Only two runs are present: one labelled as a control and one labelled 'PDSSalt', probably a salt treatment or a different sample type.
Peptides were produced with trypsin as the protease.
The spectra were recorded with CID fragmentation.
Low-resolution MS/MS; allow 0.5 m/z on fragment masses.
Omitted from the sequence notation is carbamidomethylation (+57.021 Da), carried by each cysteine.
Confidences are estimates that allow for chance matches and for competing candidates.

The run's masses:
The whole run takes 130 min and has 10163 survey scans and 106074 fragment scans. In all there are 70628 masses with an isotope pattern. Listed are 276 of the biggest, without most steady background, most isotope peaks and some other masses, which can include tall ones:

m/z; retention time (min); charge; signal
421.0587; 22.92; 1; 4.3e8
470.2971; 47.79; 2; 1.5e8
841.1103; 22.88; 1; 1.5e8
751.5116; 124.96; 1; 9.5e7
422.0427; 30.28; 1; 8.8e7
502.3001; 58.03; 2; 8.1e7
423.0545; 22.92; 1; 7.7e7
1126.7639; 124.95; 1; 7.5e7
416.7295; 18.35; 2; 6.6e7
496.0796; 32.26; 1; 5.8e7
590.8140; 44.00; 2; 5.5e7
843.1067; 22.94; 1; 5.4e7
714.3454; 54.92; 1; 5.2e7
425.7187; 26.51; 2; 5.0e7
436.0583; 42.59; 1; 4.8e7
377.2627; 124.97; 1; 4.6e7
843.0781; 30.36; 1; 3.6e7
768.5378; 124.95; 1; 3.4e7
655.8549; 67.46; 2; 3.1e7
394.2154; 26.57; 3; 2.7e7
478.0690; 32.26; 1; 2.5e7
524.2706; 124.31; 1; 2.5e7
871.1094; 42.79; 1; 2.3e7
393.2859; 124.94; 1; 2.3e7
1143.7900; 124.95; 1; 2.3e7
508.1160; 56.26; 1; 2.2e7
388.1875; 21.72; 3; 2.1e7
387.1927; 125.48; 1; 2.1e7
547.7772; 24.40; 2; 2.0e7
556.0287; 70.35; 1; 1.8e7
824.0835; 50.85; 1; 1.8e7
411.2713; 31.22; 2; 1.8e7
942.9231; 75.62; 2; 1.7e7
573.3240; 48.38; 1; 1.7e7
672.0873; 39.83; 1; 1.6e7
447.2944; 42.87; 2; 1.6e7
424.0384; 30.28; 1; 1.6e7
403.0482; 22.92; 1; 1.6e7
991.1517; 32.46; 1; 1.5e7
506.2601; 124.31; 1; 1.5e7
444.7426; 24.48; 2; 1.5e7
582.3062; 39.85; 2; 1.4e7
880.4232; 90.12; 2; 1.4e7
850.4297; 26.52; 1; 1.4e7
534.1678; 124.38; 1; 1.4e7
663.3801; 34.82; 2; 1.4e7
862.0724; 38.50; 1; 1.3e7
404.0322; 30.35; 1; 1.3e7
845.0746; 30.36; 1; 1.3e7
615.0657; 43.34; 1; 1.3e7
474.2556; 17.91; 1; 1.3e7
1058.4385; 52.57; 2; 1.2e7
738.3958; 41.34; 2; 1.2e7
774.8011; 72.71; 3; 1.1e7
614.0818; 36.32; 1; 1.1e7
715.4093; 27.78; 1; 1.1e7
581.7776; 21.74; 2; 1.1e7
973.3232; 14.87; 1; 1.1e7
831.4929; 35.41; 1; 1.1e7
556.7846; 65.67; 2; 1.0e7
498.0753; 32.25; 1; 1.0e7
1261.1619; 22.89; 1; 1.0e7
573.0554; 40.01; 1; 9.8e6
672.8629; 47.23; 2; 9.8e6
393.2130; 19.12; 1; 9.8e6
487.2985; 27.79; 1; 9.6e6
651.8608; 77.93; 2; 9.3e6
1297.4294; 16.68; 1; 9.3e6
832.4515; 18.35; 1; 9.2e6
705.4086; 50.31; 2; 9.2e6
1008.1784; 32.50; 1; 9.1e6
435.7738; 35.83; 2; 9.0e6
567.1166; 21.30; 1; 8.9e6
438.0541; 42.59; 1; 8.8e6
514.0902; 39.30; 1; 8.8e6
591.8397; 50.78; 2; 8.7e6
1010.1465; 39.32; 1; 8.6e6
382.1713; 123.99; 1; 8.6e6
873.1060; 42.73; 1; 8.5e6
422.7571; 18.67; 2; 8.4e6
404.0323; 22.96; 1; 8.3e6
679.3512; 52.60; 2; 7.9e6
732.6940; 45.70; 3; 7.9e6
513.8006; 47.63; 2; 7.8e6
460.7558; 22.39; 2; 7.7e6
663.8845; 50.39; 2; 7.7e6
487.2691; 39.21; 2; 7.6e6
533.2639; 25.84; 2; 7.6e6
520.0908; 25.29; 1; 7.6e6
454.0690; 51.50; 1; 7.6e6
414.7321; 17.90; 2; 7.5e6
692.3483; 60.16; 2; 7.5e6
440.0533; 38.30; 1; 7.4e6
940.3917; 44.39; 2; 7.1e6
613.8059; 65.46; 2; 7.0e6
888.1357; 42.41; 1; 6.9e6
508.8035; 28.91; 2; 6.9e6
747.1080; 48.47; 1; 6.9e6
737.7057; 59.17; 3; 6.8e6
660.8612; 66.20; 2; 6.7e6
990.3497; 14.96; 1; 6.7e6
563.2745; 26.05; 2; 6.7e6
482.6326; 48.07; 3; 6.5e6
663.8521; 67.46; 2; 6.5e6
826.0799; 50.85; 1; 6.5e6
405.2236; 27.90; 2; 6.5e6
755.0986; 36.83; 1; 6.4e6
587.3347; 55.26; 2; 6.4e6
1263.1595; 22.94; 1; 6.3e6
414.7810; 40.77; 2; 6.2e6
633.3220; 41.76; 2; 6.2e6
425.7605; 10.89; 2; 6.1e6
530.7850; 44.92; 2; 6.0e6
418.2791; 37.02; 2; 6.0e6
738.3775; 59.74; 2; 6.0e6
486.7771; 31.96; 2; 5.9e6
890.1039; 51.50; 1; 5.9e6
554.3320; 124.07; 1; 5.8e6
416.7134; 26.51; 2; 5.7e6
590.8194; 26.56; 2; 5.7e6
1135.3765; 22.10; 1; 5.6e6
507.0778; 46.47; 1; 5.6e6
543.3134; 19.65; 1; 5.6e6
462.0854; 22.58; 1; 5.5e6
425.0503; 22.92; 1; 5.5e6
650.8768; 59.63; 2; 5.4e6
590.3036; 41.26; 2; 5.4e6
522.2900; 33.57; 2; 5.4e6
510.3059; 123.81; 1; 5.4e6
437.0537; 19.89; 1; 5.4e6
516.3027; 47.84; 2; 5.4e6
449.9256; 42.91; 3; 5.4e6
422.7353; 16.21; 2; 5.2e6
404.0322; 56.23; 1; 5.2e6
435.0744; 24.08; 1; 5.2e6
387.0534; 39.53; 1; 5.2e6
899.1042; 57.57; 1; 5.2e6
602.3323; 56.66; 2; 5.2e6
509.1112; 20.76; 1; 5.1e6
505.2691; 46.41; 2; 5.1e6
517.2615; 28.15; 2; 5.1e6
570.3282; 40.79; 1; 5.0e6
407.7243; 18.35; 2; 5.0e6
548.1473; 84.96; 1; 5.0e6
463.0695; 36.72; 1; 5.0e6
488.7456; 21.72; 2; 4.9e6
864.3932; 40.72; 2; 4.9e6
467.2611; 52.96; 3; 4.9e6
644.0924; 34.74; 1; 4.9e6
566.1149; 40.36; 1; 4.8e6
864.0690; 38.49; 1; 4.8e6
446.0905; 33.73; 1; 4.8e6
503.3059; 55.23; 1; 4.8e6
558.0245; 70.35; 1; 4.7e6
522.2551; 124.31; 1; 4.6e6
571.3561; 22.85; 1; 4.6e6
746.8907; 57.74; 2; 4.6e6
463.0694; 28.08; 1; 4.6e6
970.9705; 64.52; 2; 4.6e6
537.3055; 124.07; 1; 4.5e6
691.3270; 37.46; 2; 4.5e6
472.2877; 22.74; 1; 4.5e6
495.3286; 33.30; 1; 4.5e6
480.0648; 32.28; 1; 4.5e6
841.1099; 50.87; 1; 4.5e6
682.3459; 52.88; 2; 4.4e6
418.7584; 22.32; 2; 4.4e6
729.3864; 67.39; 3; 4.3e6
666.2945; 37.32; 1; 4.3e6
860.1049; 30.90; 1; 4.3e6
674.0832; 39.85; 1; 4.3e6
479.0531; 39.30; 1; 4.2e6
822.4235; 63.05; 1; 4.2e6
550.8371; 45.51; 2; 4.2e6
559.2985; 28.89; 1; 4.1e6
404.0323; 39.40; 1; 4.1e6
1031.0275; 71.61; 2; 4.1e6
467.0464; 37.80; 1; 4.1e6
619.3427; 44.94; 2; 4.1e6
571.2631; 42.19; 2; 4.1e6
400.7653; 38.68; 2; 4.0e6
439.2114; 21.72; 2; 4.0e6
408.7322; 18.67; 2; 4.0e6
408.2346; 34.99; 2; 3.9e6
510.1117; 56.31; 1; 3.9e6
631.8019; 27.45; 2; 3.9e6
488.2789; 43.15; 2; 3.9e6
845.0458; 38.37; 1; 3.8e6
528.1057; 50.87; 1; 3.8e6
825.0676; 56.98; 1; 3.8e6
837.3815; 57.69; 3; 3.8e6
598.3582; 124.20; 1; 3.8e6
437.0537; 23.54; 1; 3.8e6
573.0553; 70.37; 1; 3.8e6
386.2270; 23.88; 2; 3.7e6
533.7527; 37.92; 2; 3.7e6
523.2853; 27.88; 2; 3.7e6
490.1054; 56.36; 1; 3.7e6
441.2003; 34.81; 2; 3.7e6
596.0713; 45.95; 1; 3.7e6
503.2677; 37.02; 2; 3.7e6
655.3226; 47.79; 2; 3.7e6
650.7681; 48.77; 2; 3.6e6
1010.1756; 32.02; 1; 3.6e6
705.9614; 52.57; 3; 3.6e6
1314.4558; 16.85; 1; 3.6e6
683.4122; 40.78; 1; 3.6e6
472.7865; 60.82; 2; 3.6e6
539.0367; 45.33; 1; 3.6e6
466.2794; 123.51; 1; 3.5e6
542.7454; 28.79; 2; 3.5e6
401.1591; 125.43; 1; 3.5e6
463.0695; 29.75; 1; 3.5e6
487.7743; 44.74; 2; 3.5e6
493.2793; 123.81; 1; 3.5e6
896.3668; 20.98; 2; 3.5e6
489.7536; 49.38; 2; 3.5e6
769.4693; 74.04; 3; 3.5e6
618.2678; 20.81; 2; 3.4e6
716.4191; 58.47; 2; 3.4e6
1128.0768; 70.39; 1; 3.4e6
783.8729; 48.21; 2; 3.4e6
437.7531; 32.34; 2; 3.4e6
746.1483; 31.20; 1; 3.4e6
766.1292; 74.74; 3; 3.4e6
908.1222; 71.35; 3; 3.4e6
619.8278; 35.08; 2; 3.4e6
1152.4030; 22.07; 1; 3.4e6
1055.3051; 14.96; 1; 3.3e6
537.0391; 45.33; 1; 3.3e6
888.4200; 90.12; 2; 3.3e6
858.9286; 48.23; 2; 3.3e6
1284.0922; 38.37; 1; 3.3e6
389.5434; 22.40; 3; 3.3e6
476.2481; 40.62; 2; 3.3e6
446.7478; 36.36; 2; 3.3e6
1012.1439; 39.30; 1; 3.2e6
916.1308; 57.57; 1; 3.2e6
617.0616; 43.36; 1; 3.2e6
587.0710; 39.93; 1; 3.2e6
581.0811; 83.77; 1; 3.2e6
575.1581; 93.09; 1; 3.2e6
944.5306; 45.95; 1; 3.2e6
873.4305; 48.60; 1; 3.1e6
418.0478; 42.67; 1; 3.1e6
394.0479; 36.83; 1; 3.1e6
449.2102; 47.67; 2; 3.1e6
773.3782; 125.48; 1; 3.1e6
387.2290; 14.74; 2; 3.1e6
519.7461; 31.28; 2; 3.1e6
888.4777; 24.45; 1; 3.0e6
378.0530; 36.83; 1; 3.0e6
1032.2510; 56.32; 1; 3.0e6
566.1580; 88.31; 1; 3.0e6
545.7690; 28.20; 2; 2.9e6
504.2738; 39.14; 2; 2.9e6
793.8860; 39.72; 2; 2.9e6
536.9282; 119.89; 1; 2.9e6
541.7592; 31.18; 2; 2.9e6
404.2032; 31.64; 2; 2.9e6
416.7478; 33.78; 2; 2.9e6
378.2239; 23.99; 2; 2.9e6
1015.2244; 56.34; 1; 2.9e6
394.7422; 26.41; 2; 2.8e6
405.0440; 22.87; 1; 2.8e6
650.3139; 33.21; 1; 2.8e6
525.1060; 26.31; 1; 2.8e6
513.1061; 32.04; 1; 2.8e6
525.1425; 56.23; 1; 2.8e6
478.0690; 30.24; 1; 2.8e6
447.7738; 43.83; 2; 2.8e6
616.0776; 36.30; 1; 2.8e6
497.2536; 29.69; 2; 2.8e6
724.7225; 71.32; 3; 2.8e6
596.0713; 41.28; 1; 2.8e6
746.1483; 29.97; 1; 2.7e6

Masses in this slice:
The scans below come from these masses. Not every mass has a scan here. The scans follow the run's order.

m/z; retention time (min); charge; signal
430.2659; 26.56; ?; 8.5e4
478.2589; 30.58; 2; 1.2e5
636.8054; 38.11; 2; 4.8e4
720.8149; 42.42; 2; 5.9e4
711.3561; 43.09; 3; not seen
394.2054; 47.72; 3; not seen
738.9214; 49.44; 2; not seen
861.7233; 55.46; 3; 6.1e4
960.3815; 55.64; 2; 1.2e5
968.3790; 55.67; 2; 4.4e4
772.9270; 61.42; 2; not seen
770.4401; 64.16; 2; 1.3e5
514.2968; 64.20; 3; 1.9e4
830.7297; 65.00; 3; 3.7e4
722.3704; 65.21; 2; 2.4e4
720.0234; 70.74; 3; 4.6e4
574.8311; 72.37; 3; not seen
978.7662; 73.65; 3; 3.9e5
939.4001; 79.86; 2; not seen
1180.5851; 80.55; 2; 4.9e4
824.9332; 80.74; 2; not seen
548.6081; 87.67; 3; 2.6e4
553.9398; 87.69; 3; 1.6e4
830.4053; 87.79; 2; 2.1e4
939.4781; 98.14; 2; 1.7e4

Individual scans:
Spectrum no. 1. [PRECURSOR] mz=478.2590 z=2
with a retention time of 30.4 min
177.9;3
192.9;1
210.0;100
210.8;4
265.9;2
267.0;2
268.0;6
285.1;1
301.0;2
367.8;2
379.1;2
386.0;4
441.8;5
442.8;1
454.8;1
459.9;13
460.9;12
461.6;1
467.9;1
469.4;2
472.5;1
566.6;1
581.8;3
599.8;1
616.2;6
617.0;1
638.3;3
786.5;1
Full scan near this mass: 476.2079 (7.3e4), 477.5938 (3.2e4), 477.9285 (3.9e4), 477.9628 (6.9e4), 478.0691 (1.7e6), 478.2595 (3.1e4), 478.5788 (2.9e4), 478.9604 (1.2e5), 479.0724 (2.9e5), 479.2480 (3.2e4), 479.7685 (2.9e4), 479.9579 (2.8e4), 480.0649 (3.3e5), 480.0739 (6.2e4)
Plausible peptides: unknown

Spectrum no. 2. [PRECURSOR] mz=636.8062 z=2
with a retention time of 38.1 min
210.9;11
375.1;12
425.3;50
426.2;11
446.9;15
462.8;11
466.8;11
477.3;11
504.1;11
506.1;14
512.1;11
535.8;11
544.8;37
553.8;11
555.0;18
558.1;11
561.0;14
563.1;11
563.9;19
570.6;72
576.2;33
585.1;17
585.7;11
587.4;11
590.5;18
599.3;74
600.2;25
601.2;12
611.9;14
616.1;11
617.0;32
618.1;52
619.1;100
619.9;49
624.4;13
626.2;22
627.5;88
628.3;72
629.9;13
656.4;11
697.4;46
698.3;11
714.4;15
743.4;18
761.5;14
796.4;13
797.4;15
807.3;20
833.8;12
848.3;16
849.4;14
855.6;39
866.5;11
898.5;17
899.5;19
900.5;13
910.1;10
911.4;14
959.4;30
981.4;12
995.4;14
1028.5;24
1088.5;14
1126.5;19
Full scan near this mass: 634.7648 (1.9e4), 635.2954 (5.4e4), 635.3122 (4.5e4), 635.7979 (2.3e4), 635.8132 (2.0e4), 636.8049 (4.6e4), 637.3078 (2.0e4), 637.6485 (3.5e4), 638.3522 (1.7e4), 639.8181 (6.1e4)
Plausible peptides:
* AIEYVANHPMAG | 0.99
Interpreted peaks:
m/z 375.1: y(4)
m/z 477.3: b(4)
m/z 512.1: y(5)
m/z 544.8: y(10)++
m/z 576.2: b(5)
m/z 599.3: b(11)++
m/z 626.2: y(6)
m/z 627.5: parent-H2O++
m/z 697.4: y(7)
m/z 698.3: y(7) M+1
m/z 743.4: b(7)-H2O
m/z 761.5: b(7)
m/z 796.4: y(8)
m/z 898.5: b(8)
m/z 959.4: y(9)
m/z 995.4: b(9)
m/z 1088.5: y(10)
m/z 1126.5: b(10)

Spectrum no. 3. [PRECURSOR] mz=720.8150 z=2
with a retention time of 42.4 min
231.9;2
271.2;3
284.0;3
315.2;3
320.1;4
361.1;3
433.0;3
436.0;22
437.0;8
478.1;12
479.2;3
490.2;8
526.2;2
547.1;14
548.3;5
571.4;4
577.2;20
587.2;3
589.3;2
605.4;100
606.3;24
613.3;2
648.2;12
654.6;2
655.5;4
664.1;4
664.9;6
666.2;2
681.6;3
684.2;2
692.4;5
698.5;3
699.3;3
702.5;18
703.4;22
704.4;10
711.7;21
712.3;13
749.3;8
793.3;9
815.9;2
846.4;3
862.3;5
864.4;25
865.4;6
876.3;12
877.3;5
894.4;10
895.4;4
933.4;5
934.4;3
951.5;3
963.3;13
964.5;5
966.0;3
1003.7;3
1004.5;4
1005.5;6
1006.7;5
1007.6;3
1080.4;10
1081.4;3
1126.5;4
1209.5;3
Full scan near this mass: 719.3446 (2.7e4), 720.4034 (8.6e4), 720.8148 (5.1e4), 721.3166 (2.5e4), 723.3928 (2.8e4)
Plausible peptides:
* [+42.0106]-ASNYVDTTGEEGR | 0.99
Interpreted peaks:
m/z 231.9: y(2)
m/z 315.2: b(3)
m/z 361.1: y(3)
m/z 478.1: b(4)
m/z 479.2: b(4) M+1
m/z 490.2: y(4)
m/z 547.1: y(5)
m/z 548.3: y(5) M+1
m/z 577.2: b(5)
m/z 648.2: y(6)
m/z 692.4: b(6)
m/z 711.7: parent-H2O++
m/z 749.3: y(7)
m/z 793.3: b(7)
m/z 846.4: y(8)-H2O
m/z 864.4: y(8)
m/z 865.4: y(8) M+1
m/z 876.3: b(8)-H2O
m/z 894.4: b(8)
m/z 895.4: b(8) M+1
m/z 933.4: b(9)-H2O
m/z 951.5: b(9)
m/z 963.3: y(9)
m/z 964.5: y(9) M+1
m/z 1080.4: b(10)
m/z 1081.4: b(10) M+1
m/z 1126.5: y(10)
m/z 1209.5: b(11)

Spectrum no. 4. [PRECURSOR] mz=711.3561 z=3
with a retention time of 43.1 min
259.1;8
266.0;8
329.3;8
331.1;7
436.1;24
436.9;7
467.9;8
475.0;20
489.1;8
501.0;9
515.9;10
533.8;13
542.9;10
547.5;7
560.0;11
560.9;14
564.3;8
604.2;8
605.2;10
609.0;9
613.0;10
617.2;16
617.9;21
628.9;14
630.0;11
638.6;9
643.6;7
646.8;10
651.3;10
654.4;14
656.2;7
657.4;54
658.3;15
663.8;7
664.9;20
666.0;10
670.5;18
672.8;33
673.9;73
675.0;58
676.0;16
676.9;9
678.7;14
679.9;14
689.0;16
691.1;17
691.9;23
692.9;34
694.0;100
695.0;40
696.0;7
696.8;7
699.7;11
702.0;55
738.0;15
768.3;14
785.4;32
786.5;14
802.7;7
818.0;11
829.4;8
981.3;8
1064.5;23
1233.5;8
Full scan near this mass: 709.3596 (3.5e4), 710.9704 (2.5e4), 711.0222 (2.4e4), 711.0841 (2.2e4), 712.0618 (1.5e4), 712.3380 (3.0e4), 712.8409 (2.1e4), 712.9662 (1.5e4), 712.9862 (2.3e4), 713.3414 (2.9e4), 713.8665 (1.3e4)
Plausible peptides:
* LDISDQSSTSQAIQPAPASSK with an M+1 precursor | 0.90
Interpreted peaks:
m/z 329.3: y(7)++
m/z 489.1: y(5)
m/z 617.2: b(12)++
m/z 643.6: y(13)++
m/z 654.4: b(6)-H2O
m/z 657.4: y(7)
m/z 658.3: y(7) M+1
m/z 664.9: b(13)-H2O++
m/z 673.9: b(13)++
m/z 738.0: b(14)++
m/z 768.3: y(8)-NH3
m/z 785.4: y(8)
m/z 829.4: b(8)-NH3
m/z 1233.5: b(12)

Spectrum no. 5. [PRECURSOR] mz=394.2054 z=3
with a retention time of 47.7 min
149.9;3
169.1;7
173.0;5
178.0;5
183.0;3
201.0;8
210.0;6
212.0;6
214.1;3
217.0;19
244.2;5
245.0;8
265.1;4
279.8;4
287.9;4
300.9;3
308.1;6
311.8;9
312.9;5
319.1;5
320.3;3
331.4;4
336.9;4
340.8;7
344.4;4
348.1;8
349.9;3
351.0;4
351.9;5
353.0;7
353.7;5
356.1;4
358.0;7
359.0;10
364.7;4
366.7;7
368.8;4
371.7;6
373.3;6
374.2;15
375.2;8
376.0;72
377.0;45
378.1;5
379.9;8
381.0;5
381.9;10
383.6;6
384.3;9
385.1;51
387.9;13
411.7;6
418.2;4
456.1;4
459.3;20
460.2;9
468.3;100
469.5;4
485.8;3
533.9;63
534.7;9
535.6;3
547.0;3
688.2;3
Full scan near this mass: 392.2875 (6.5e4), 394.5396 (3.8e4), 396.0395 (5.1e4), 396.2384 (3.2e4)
Plausible peptides:
* IMETFFVHR with an M+1 precursor | 0.98
Interpreted peaks:
m/z 217.0: a(2)
m/z 245.0: b(2)
m/z 311.8: b(5)++ or y(2)
m/z 374.2: b(3)
m/z 376.0: b(6)-H2O++
m/z 385.1: b(6)++
m/z 387.9: parent-H2O+++
m/z 459.3: y(7)-H2O++
m/z 468.3: y(7)++
m/z 533.9: y(8)++

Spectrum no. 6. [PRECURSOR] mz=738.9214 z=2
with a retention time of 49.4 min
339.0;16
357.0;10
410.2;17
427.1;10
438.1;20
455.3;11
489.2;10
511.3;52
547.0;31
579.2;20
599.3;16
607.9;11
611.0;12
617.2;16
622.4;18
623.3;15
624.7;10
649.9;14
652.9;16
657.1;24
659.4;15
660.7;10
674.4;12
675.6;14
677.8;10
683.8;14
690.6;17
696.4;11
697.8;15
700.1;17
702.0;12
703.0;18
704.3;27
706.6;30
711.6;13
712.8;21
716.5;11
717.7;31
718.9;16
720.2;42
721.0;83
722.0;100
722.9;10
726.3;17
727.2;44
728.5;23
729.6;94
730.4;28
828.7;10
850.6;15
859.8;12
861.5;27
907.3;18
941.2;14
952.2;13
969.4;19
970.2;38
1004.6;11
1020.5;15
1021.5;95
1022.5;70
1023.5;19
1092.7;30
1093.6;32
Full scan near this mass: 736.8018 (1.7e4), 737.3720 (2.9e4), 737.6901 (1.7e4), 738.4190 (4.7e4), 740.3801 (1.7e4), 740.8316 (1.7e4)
Plausible peptides: no reliable match

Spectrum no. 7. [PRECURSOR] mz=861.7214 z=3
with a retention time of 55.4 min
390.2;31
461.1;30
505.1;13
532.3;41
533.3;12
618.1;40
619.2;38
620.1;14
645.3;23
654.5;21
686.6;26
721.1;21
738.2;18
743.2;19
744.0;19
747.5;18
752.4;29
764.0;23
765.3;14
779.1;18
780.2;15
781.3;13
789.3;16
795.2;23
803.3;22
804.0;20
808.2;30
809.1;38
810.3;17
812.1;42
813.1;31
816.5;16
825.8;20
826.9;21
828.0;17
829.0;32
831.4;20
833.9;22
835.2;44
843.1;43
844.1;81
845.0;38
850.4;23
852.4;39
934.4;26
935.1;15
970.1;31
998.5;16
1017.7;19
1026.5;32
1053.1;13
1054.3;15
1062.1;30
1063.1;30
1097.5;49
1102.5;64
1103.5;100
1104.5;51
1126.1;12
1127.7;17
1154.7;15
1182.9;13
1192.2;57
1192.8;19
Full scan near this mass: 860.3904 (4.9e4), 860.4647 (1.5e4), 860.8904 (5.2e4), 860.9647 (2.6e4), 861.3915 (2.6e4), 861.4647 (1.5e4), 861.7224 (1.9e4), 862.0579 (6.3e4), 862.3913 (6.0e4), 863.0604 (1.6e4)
Plausible peptides:
* VTEEEEDEEYLKEEDALAAGGTR | 0.99
Interpreted peaks:
m/z 390.2: y(4)
m/z 461.1: y(5)
m/z 532.3: y(6)
m/z 533.3: y(6) M+1
m/z 645.3: y(7)
m/z 747.5: y(14)++
m/z 795.2: y(21)+++
m/z 812.1: y(15)++
m/z 829.0: y(22)+++
m/z 831.4: y(9)
m/z 934.4: b(15)++ or y(17)++
m/z 970.1: b(16)++
m/z 998.5: y(18)++
m/z 1026.5: b(17)++
m/z 1053.1: b(18)-H2O++
m/z 1062.1: b(18)++
m/z 1097.5: b(19)++
m/z 1126.1: b(20)++
m/z 1127.7: y(20)++
m/z 1154.7: b(21)++
m/z 1192.2: y(21)++

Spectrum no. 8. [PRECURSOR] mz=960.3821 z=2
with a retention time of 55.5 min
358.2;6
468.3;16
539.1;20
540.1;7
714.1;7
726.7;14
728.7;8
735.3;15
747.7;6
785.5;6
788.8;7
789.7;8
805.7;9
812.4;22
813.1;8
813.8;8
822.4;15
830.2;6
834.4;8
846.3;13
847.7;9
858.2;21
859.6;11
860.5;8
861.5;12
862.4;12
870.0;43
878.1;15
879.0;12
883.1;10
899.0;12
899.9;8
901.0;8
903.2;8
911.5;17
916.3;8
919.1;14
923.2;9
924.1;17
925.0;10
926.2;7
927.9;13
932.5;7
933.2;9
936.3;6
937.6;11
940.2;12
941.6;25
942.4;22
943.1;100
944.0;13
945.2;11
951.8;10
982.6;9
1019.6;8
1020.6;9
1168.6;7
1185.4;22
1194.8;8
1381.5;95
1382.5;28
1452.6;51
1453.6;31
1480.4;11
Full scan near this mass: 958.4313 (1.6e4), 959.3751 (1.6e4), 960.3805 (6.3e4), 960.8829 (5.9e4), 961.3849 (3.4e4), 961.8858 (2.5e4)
Plausible peptides:
* YLYMCDDHSPVAGNDY | 0.99
Interpreted peaks:
m/z 468.3: y(4)
m/z 539.1: y(5)
m/z 540.1: y(5) M+1
m/z 735.3: y(7)
m/z 812.4: b(14)++
m/z 822.4: y(8)
m/z 846.3: b(6)
m/z 870.0: b(15)++ or y(15)-H2O++
m/z 1185.4: b(9)
m/z 1381.5: b(11)
m/z 1382.5: b(11) M+1
m/z 1452.6: b(12)
m/z 1453.6: b(12) M+1

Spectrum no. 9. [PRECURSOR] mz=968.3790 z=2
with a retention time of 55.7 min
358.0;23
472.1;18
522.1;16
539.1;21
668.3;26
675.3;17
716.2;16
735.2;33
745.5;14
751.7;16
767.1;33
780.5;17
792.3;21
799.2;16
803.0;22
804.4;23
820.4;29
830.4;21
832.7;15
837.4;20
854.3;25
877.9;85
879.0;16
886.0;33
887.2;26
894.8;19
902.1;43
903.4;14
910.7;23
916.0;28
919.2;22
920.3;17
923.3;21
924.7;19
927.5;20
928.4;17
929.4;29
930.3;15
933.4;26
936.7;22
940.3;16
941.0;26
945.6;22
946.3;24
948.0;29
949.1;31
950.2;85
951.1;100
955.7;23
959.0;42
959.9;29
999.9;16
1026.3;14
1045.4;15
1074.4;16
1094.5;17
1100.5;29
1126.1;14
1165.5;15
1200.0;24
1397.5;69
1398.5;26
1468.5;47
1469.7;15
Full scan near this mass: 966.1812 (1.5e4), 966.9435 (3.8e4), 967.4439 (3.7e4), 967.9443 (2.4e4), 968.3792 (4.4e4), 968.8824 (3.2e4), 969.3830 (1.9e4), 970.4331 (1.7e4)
Against scan 8, the neutral mass is about 15.99 Da heavier. Shared peaks include that scan's y(5) and y(7). Moved by the same mass: that scan's b(11) to 1397.5, b(12) to 1468.5.
Plausible peptides:
* YLYM[+15.9949]CDDHSPVAGNDY | 0.99
Interpreted peaks:
m/z 522.1: y(5)-NH3
m/z 539.1: y(5)
m/z 675.3: y(12)++
m/z 735.2: y(7)
m/z 830.4: y(14)++
m/z 877.9: b(15)++ or y(15)-H2O++
m/z 1074.4: y(10)
m/z 1397.5: b(11)
m/z 1398.5: b(11) M+1
m/z 1468.5: b(12)
m/z 1469.7: b(12) M+1

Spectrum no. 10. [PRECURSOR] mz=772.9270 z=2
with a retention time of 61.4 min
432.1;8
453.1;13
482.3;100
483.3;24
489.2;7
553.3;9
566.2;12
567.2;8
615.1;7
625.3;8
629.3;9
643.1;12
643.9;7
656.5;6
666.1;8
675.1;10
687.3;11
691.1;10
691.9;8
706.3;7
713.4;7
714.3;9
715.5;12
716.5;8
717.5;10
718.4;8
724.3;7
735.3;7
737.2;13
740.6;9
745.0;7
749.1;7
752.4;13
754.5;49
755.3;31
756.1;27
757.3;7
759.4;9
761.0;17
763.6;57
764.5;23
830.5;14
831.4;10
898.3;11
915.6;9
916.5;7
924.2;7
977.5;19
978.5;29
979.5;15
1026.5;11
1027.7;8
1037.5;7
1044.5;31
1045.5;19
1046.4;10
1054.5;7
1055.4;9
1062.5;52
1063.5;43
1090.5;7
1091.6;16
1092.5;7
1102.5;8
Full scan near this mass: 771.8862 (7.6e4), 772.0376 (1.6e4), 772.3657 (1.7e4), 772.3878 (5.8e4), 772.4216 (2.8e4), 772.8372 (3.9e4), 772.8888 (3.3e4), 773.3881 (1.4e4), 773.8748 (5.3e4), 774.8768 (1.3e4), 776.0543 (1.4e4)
Plausible peptides: unknown

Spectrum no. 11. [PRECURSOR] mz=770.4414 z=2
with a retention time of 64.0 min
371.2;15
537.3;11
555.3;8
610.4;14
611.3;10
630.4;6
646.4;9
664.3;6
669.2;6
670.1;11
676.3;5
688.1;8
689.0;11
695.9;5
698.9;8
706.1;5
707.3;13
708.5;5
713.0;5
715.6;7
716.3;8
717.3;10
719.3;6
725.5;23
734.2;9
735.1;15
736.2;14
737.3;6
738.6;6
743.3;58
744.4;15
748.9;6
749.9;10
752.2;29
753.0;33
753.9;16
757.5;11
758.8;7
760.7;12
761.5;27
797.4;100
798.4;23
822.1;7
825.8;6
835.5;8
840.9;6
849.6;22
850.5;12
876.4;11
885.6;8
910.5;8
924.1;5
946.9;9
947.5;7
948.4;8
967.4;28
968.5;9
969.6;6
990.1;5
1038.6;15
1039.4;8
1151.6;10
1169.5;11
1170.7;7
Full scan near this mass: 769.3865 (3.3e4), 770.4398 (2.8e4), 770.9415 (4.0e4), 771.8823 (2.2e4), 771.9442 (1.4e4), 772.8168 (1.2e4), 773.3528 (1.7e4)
Plausible peptides:
* TSSLLAGIPETVPVR | 0.99
Interpreted peaks:
m/z 371.2: y(3)
m/z 555.3: b(6)-H2O
m/z 630.4: b(7)
m/z 676.3: y(13)++
m/z 743.3: b(8)
m/z 744.4: b(8) M+1
m/z 761.5: parent-H2O++
m/z 797.4: y(7)
m/z 798.4: y(7) M+1
m/z 910.5: y(8)
m/z 967.4: y(9)
m/z 968.5: y(9) M+1
m/z 1038.6: y(10)
m/z 1151.6: y(11) or b(12)-H2O
m/z 1169.5: b(12)
m/z 1170.7: b(12) M+1

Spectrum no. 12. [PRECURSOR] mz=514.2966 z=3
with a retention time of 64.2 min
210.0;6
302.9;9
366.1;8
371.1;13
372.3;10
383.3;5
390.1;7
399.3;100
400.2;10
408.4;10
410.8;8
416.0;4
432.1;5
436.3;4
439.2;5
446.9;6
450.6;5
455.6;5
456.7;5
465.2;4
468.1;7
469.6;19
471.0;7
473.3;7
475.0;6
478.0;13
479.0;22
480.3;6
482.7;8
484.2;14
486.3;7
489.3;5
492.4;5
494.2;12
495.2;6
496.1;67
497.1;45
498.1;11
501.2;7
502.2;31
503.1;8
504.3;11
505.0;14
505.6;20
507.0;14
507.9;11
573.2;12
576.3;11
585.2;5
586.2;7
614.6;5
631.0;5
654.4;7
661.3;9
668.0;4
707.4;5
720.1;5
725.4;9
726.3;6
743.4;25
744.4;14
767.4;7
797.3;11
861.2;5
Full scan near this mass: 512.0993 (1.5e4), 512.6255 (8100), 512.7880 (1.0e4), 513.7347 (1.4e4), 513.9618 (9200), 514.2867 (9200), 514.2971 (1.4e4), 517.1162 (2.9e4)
Plausible peptides:
* TSSLLAGIPETVPVR with an M+1 precursor | 0.99
Interpreted peaks:
m/z 371.1: y(3) or b(4)-H2O
m/z 399.3: y(7)++
m/z 484.2: y(9)++ or b(5)-H2O
m/z 502.2: b(5)
m/z 503.1: b(5) M+1
m/z 573.2: b(6)
m/z 576.3: y(11)++ or b(12)-H2O++
m/z 585.2: b(12)++
m/z 743.4: b(8)
m/z 744.4: b(8) M+1
m/z 797.3: y(7)

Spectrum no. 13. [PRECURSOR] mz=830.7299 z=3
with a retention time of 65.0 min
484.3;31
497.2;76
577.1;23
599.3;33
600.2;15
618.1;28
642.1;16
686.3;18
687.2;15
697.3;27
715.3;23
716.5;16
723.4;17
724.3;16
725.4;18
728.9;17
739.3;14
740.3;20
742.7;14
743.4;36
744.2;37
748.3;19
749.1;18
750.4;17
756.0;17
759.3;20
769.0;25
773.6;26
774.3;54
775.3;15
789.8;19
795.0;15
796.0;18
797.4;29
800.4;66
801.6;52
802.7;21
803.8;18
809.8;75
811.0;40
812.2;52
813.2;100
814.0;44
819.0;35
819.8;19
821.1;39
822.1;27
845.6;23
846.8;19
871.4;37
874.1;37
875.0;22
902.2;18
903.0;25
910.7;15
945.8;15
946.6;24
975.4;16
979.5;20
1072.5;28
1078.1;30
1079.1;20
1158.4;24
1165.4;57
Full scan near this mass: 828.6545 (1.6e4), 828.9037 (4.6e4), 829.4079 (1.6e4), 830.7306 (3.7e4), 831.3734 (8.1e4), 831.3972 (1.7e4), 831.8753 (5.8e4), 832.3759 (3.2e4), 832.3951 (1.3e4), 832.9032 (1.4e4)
Plausible peptides:
* ALNCLDCGGEGSSLIAAGGSDPVLR with an M+1 precursor | 0.90
Interpreted peaks:
m/z 484.3: y(4)
m/z 599.3: y(5)
m/z 600.2: y(5) M+1
m/z 686.3: y(6)
m/z 725.4: y(7)-H2O
m/z 743.4: y(7)
m/z 774.3: b(15)++
m/z 800.4: y(8)
m/z 809.8: b(16)++
m/z 845.6: b(17)++
m/z 871.4: y(9)
m/z 874.1: b(18)++
m/z 902.2: y(19)++ or b(19)++
m/z 945.8: b(20)++

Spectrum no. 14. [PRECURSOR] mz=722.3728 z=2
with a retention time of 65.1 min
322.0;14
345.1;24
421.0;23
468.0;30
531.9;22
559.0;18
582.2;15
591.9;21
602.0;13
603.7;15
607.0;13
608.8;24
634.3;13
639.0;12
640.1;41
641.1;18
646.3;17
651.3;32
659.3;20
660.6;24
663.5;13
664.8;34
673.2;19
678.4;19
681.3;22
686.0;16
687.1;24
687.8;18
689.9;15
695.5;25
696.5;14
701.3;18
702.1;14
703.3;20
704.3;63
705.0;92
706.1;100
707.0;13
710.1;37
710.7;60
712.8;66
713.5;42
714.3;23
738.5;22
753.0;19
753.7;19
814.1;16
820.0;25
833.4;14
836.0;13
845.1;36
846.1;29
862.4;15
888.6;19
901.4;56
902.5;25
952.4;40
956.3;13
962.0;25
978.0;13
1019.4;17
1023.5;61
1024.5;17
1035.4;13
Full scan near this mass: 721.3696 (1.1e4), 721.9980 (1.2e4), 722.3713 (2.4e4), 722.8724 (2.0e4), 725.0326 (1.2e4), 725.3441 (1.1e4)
Plausible peptides:
* SYAVADVSYDLLK | 0.99
Interpreted peaks:
m/z 322.0: b(3)
m/z 421.0: b(4)
m/z 607.0: b(6)
m/z 634.3: y(5)-NH3
m/z 651.3: y(5)
m/z 706.1: b(7)
m/z 707.0: b(7) M+1
m/z 713.5: parent-H2O++
m/z 738.5: y(6)
m/z 952.4: y(8)
m/z 956.3: b(9)
m/z 1023.5: y(9)
m/z 1024.5: y(9) M+1

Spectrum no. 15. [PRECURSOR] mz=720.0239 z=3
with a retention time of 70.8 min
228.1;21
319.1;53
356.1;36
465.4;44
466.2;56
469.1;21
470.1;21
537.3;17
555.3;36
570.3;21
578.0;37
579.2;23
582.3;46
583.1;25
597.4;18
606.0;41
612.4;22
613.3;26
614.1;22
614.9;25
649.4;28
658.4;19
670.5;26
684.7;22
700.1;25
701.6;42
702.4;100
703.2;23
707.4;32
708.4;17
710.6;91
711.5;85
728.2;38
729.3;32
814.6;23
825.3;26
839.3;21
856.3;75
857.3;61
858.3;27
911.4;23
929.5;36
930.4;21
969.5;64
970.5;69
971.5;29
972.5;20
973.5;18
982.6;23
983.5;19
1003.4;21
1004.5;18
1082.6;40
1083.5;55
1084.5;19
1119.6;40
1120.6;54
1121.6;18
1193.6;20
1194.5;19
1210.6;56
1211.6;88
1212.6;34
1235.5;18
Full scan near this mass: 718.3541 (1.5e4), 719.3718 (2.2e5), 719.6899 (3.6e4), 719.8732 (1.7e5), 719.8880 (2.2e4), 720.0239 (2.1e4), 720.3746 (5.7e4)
Plausible peptides:
* EMGIVDVVCPGAPETAAEALK with an M+1 precursor | 0.85
Interpreted peaks:
m/z 465.4: y(9)++
m/z 570.3: b(11)-H2O++
m/z 578.0: y(12)++
m/z 606.0: b(12)-H2O++
m/z 614.9: b(12)++
m/z 707.4: y(14)++
m/z 728.2: b(14)++
m/z 814.6: y(16)++
m/z 825.3: b(8)-H2O
m/z 929.5: y(9)
m/z 930.4: y(9) M+1
m/z 1003.4: b(9)

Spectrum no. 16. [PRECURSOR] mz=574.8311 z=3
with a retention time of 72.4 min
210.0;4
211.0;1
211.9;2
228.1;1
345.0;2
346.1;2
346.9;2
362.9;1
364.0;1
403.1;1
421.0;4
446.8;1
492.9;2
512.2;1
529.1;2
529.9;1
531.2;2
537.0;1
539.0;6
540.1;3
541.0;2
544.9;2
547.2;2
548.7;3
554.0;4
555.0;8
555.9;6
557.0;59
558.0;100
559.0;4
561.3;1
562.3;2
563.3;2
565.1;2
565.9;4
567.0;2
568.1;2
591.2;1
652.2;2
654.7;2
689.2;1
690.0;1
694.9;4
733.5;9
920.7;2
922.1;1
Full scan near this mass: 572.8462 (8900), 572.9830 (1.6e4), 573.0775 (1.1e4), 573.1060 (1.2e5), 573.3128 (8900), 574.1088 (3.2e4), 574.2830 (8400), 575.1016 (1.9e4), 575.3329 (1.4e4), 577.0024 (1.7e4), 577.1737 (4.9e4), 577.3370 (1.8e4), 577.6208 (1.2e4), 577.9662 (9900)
Plausible peptides: not identified

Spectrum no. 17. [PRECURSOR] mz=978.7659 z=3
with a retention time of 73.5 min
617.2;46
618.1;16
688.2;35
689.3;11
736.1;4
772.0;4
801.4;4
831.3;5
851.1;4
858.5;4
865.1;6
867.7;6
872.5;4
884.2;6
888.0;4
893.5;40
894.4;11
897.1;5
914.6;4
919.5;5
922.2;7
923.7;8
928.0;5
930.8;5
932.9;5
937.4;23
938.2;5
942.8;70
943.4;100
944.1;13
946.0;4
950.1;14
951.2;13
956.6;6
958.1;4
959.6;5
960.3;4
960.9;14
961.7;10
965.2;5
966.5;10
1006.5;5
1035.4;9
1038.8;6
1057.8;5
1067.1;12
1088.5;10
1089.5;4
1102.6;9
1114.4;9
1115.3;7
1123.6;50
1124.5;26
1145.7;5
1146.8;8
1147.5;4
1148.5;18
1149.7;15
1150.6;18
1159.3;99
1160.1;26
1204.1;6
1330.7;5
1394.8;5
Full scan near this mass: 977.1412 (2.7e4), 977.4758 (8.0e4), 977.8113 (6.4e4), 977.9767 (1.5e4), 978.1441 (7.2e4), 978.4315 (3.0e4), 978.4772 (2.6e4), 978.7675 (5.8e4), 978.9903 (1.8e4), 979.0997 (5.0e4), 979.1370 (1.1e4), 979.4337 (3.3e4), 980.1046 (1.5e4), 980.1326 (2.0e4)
Plausible peptides:
* DTHFEEYIIGPDDELADDGLAPDEEK with an M+1 precursor | 0.90
Interpreted peaks:
m/z 617.2: y(5)
m/z 618.1: y(5) M+1
m/z 688.2: y(6)
m/z 689.3: y(6) M+1
m/z 801.4: y(7)
m/z 831.3: b(14)++
m/z 858.5: y(8)
m/z 888.0: b(15)++
m/z 893.5: y(17)++
m/z 922.2: b(7)
m/z 950.1: y(18)++
m/z 1006.5: y(19)++
m/z 1035.4: b(8)
m/z 1067.1: b(19)++
m/z 1088.5: y(10)
m/z 1089.5: y(10) M+1
m/z 1114.4: b(20)-H2O++
m/z 1123.6: b(20)++
m/z 1148.5: b(9)
m/z 1159.3: b(21)++ or y(11)

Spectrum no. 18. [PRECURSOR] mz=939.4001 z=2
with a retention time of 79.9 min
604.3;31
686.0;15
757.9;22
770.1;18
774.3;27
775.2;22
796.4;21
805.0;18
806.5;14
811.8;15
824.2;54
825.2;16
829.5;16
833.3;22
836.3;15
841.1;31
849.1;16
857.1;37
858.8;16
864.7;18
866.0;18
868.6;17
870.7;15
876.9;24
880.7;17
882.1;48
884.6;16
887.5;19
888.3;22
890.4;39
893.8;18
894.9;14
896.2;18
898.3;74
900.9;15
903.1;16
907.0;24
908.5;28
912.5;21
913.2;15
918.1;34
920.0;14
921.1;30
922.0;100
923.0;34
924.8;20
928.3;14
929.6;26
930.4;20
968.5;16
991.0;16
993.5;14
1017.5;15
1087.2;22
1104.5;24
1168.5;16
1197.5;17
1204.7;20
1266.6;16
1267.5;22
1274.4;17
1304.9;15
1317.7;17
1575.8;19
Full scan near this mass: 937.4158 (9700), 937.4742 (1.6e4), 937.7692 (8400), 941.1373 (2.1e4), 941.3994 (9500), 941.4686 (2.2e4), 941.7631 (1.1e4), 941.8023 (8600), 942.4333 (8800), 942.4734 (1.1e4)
Plausible peptides:
* TGGDDDEDWLGIWDGAR | 0.90
Interpreted peaks:
m/z 604.3: y(5)
m/z 774.3: y(7)
m/z 887.5: y(8)
m/z 930.4: parent-H2O++
m/z 1104.5: b(10)
m/z 1274.4: b(12)
m/z 1317.7: y(11)
m/z 1575.8: b(14)

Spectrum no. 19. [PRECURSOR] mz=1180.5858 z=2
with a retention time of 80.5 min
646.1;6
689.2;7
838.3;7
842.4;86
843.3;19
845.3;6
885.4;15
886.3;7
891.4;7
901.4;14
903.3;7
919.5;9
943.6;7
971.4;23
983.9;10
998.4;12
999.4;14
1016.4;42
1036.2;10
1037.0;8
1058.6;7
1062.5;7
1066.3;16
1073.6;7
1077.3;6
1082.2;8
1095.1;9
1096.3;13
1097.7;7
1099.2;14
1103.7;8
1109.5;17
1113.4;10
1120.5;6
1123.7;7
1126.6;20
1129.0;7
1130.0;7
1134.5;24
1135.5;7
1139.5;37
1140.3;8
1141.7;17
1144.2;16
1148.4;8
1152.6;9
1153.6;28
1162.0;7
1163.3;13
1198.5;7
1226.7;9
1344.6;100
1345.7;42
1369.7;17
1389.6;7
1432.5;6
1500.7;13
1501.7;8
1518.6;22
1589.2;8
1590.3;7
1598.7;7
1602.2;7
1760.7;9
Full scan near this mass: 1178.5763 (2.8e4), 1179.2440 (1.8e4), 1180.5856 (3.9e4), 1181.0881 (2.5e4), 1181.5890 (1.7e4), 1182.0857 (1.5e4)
Plausible peptides:
* IDAWNSDTLPIYEPGLDDVVK | 0.90
Interpreted peaks:
m/z 842.4: y(8)
m/z 843.3: y(8) M+1
m/z 885.4: b(8)-H2O
m/z 903.3: b(8)
m/z 971.4: y(9)
m/z 998.4: b(9)-H2O
m/z 999.4: b(9)-NH3
m/z 1016.4: b(9)
m/z 1113.4: b(10)
m/z 1134.5: y(10)
m/z 1135.5: y(10) M+1
m/z 1198.5: a(11)
m/z 1344.6: y(12)
m/z 1345.7: y(12) M+1
m/z 1389.6: b(12)
m/z 1500.7: b(13)-H2O
m/z 1518.6: b(13)
m/z 1598.7: b(14)-NH3
m/z 1760.7: y(16)

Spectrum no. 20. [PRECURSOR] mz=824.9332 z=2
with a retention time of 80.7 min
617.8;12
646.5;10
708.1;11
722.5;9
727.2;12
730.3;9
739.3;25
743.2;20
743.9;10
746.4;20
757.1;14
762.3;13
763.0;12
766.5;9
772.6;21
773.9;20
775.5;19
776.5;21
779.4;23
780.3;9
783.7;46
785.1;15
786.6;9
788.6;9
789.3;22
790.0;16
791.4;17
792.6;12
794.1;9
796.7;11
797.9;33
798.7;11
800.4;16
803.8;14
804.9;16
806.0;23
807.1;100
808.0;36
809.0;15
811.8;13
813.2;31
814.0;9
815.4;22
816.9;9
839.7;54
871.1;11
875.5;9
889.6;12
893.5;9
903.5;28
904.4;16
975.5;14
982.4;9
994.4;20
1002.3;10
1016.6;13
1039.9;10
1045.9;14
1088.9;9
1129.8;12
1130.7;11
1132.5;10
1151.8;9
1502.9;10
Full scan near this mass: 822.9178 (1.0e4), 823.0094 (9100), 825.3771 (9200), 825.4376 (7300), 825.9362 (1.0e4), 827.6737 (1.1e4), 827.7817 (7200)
Plausible peptides:
* LMFQLIEQEAADLK | 0.90
Interpreted peaks:
m/z 746.4: b(6)
m/z 875.5: b(7)
m/z 903.5: y(8)
m/z 904.4: y(8) M+1
m/z 1016.6: y(9)
m/z 1132.5: b(9)
m/z 1502.9: b(13)

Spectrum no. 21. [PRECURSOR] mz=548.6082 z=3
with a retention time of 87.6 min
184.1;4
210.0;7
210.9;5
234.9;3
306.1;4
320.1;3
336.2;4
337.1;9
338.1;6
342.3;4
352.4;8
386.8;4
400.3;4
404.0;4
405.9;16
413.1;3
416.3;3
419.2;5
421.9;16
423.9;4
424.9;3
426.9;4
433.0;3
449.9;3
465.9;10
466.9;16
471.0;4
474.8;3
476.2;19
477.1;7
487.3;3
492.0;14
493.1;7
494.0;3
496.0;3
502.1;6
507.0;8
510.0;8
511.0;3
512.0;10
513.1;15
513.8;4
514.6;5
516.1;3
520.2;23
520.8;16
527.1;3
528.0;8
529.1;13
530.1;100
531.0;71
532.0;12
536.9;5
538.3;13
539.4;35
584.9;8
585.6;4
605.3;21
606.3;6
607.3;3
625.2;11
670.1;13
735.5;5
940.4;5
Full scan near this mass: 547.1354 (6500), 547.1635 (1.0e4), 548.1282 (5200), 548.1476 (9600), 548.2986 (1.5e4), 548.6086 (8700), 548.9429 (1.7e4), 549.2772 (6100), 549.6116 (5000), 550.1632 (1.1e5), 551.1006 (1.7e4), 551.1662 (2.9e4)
Plausible peptides:
* SFQYVSDLVEGLMR | 0.90
Interpreted peaks:
m/z 234.9: b(2)
m/z 306.1: y(2)
m/z 419.2: y(3)
m/z 466.9: y(8)++
m/z 476.2: y(4)
m/z 477.1: y(4) M+1
m/z 520.2: b(9)++
m/z 584.9: b(10)++
m/z 605.3: y(5)
m/z 606.3: y(5) M+1
m/z 625.2: b(5)
m/z 670.1: b(12)++
m/z 940.4: b(8)

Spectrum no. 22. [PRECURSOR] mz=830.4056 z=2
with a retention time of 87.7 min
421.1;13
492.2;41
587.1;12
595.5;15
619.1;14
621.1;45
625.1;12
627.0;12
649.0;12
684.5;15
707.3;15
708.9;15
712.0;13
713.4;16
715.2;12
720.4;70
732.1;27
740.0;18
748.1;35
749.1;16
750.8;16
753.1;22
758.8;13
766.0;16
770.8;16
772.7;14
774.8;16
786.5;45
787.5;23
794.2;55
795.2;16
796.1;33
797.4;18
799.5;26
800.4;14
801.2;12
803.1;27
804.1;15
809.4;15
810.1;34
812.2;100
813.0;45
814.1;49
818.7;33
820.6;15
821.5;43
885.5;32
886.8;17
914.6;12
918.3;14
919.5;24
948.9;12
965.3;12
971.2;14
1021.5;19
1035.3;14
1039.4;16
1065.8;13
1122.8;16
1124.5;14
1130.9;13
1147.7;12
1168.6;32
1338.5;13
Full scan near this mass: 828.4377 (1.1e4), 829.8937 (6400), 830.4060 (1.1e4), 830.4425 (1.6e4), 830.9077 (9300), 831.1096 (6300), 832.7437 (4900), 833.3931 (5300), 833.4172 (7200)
Plausible peptides:
* SFQYVSDLVEGLM[+15.9949]R | 0.99
Interpreted peaks:
m/z 492.2: y(4)
m/z 621.1: y(5)
m/z 713.4: y(12)++
m/z 720.4: y(6)
m/z 809.4: b(7)-H2O
m/z 821.5: parent-H2O++
m/z 1021.5: b(9)-H2O
m/z 1035.3: y(9)
m/z 1039.4: b(9)
m/z 1168.6: b(10)
m/z 1338.5: b(12)

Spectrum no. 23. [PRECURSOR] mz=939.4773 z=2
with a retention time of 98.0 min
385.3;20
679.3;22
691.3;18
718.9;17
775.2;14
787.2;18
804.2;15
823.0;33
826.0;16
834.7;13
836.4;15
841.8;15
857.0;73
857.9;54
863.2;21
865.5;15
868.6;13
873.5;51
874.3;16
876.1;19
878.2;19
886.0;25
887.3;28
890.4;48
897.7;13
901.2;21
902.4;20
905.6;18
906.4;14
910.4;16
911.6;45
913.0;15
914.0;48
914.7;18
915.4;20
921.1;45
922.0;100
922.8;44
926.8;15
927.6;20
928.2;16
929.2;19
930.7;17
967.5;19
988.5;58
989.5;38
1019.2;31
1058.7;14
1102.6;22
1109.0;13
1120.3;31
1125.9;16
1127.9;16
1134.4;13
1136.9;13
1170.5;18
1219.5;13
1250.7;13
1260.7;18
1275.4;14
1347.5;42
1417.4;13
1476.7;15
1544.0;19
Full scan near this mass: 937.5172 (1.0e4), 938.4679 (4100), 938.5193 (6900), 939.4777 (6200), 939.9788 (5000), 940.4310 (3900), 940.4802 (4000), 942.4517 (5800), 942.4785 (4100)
Plausible peptides: no reliable match

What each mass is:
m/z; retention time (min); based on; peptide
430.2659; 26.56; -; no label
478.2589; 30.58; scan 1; no label
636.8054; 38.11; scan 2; AIEYVANHPMAG
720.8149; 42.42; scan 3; [+42.0106]-ASNYVDTTGEEGR
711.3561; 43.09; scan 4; LDISDQSSTSQAIQPAPASSK with an M+1 precursor
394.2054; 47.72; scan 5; IMETFFVHR with an M+1 precursor
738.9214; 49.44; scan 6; no label
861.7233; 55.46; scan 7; VTEEEEDEEYLKEEDALAAGGTR
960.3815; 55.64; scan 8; YLYMCDDHSPVAGNDY
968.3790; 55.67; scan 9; YLYM[+15.9949]CDDHSPVAGNDY
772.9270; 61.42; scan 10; no label
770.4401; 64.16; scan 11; TSSLLAGIPETVPVR
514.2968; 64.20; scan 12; TSSLLAGIPETVPVR with an M+1 precursor
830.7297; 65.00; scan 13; ALNCLDCGGEGSSLIAAGGSDPVLR with an M+1 precursor
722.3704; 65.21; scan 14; SYAVADVSYDLLK
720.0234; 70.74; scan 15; EMGIVDVVCPGAPETAAEALK with an M+1 precursor
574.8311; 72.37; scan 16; no label
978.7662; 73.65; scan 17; DTHFEEYIIGPDDELADDGLAPDEEK with an M+1 precursor
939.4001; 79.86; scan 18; TGGDDDEDWLGIWDGAR
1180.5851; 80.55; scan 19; IDAWNSDTLPIYEPGLDDVVK
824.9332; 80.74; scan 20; LMFQLIEQEAADLK
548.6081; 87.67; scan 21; SFQYVSDLVEGLMR
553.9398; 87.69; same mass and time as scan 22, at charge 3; SFQYVSDLVEGLM[+15.9949]R
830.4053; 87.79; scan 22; SFQYVSDLVEGLM[+15.9949]R
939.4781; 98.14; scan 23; no label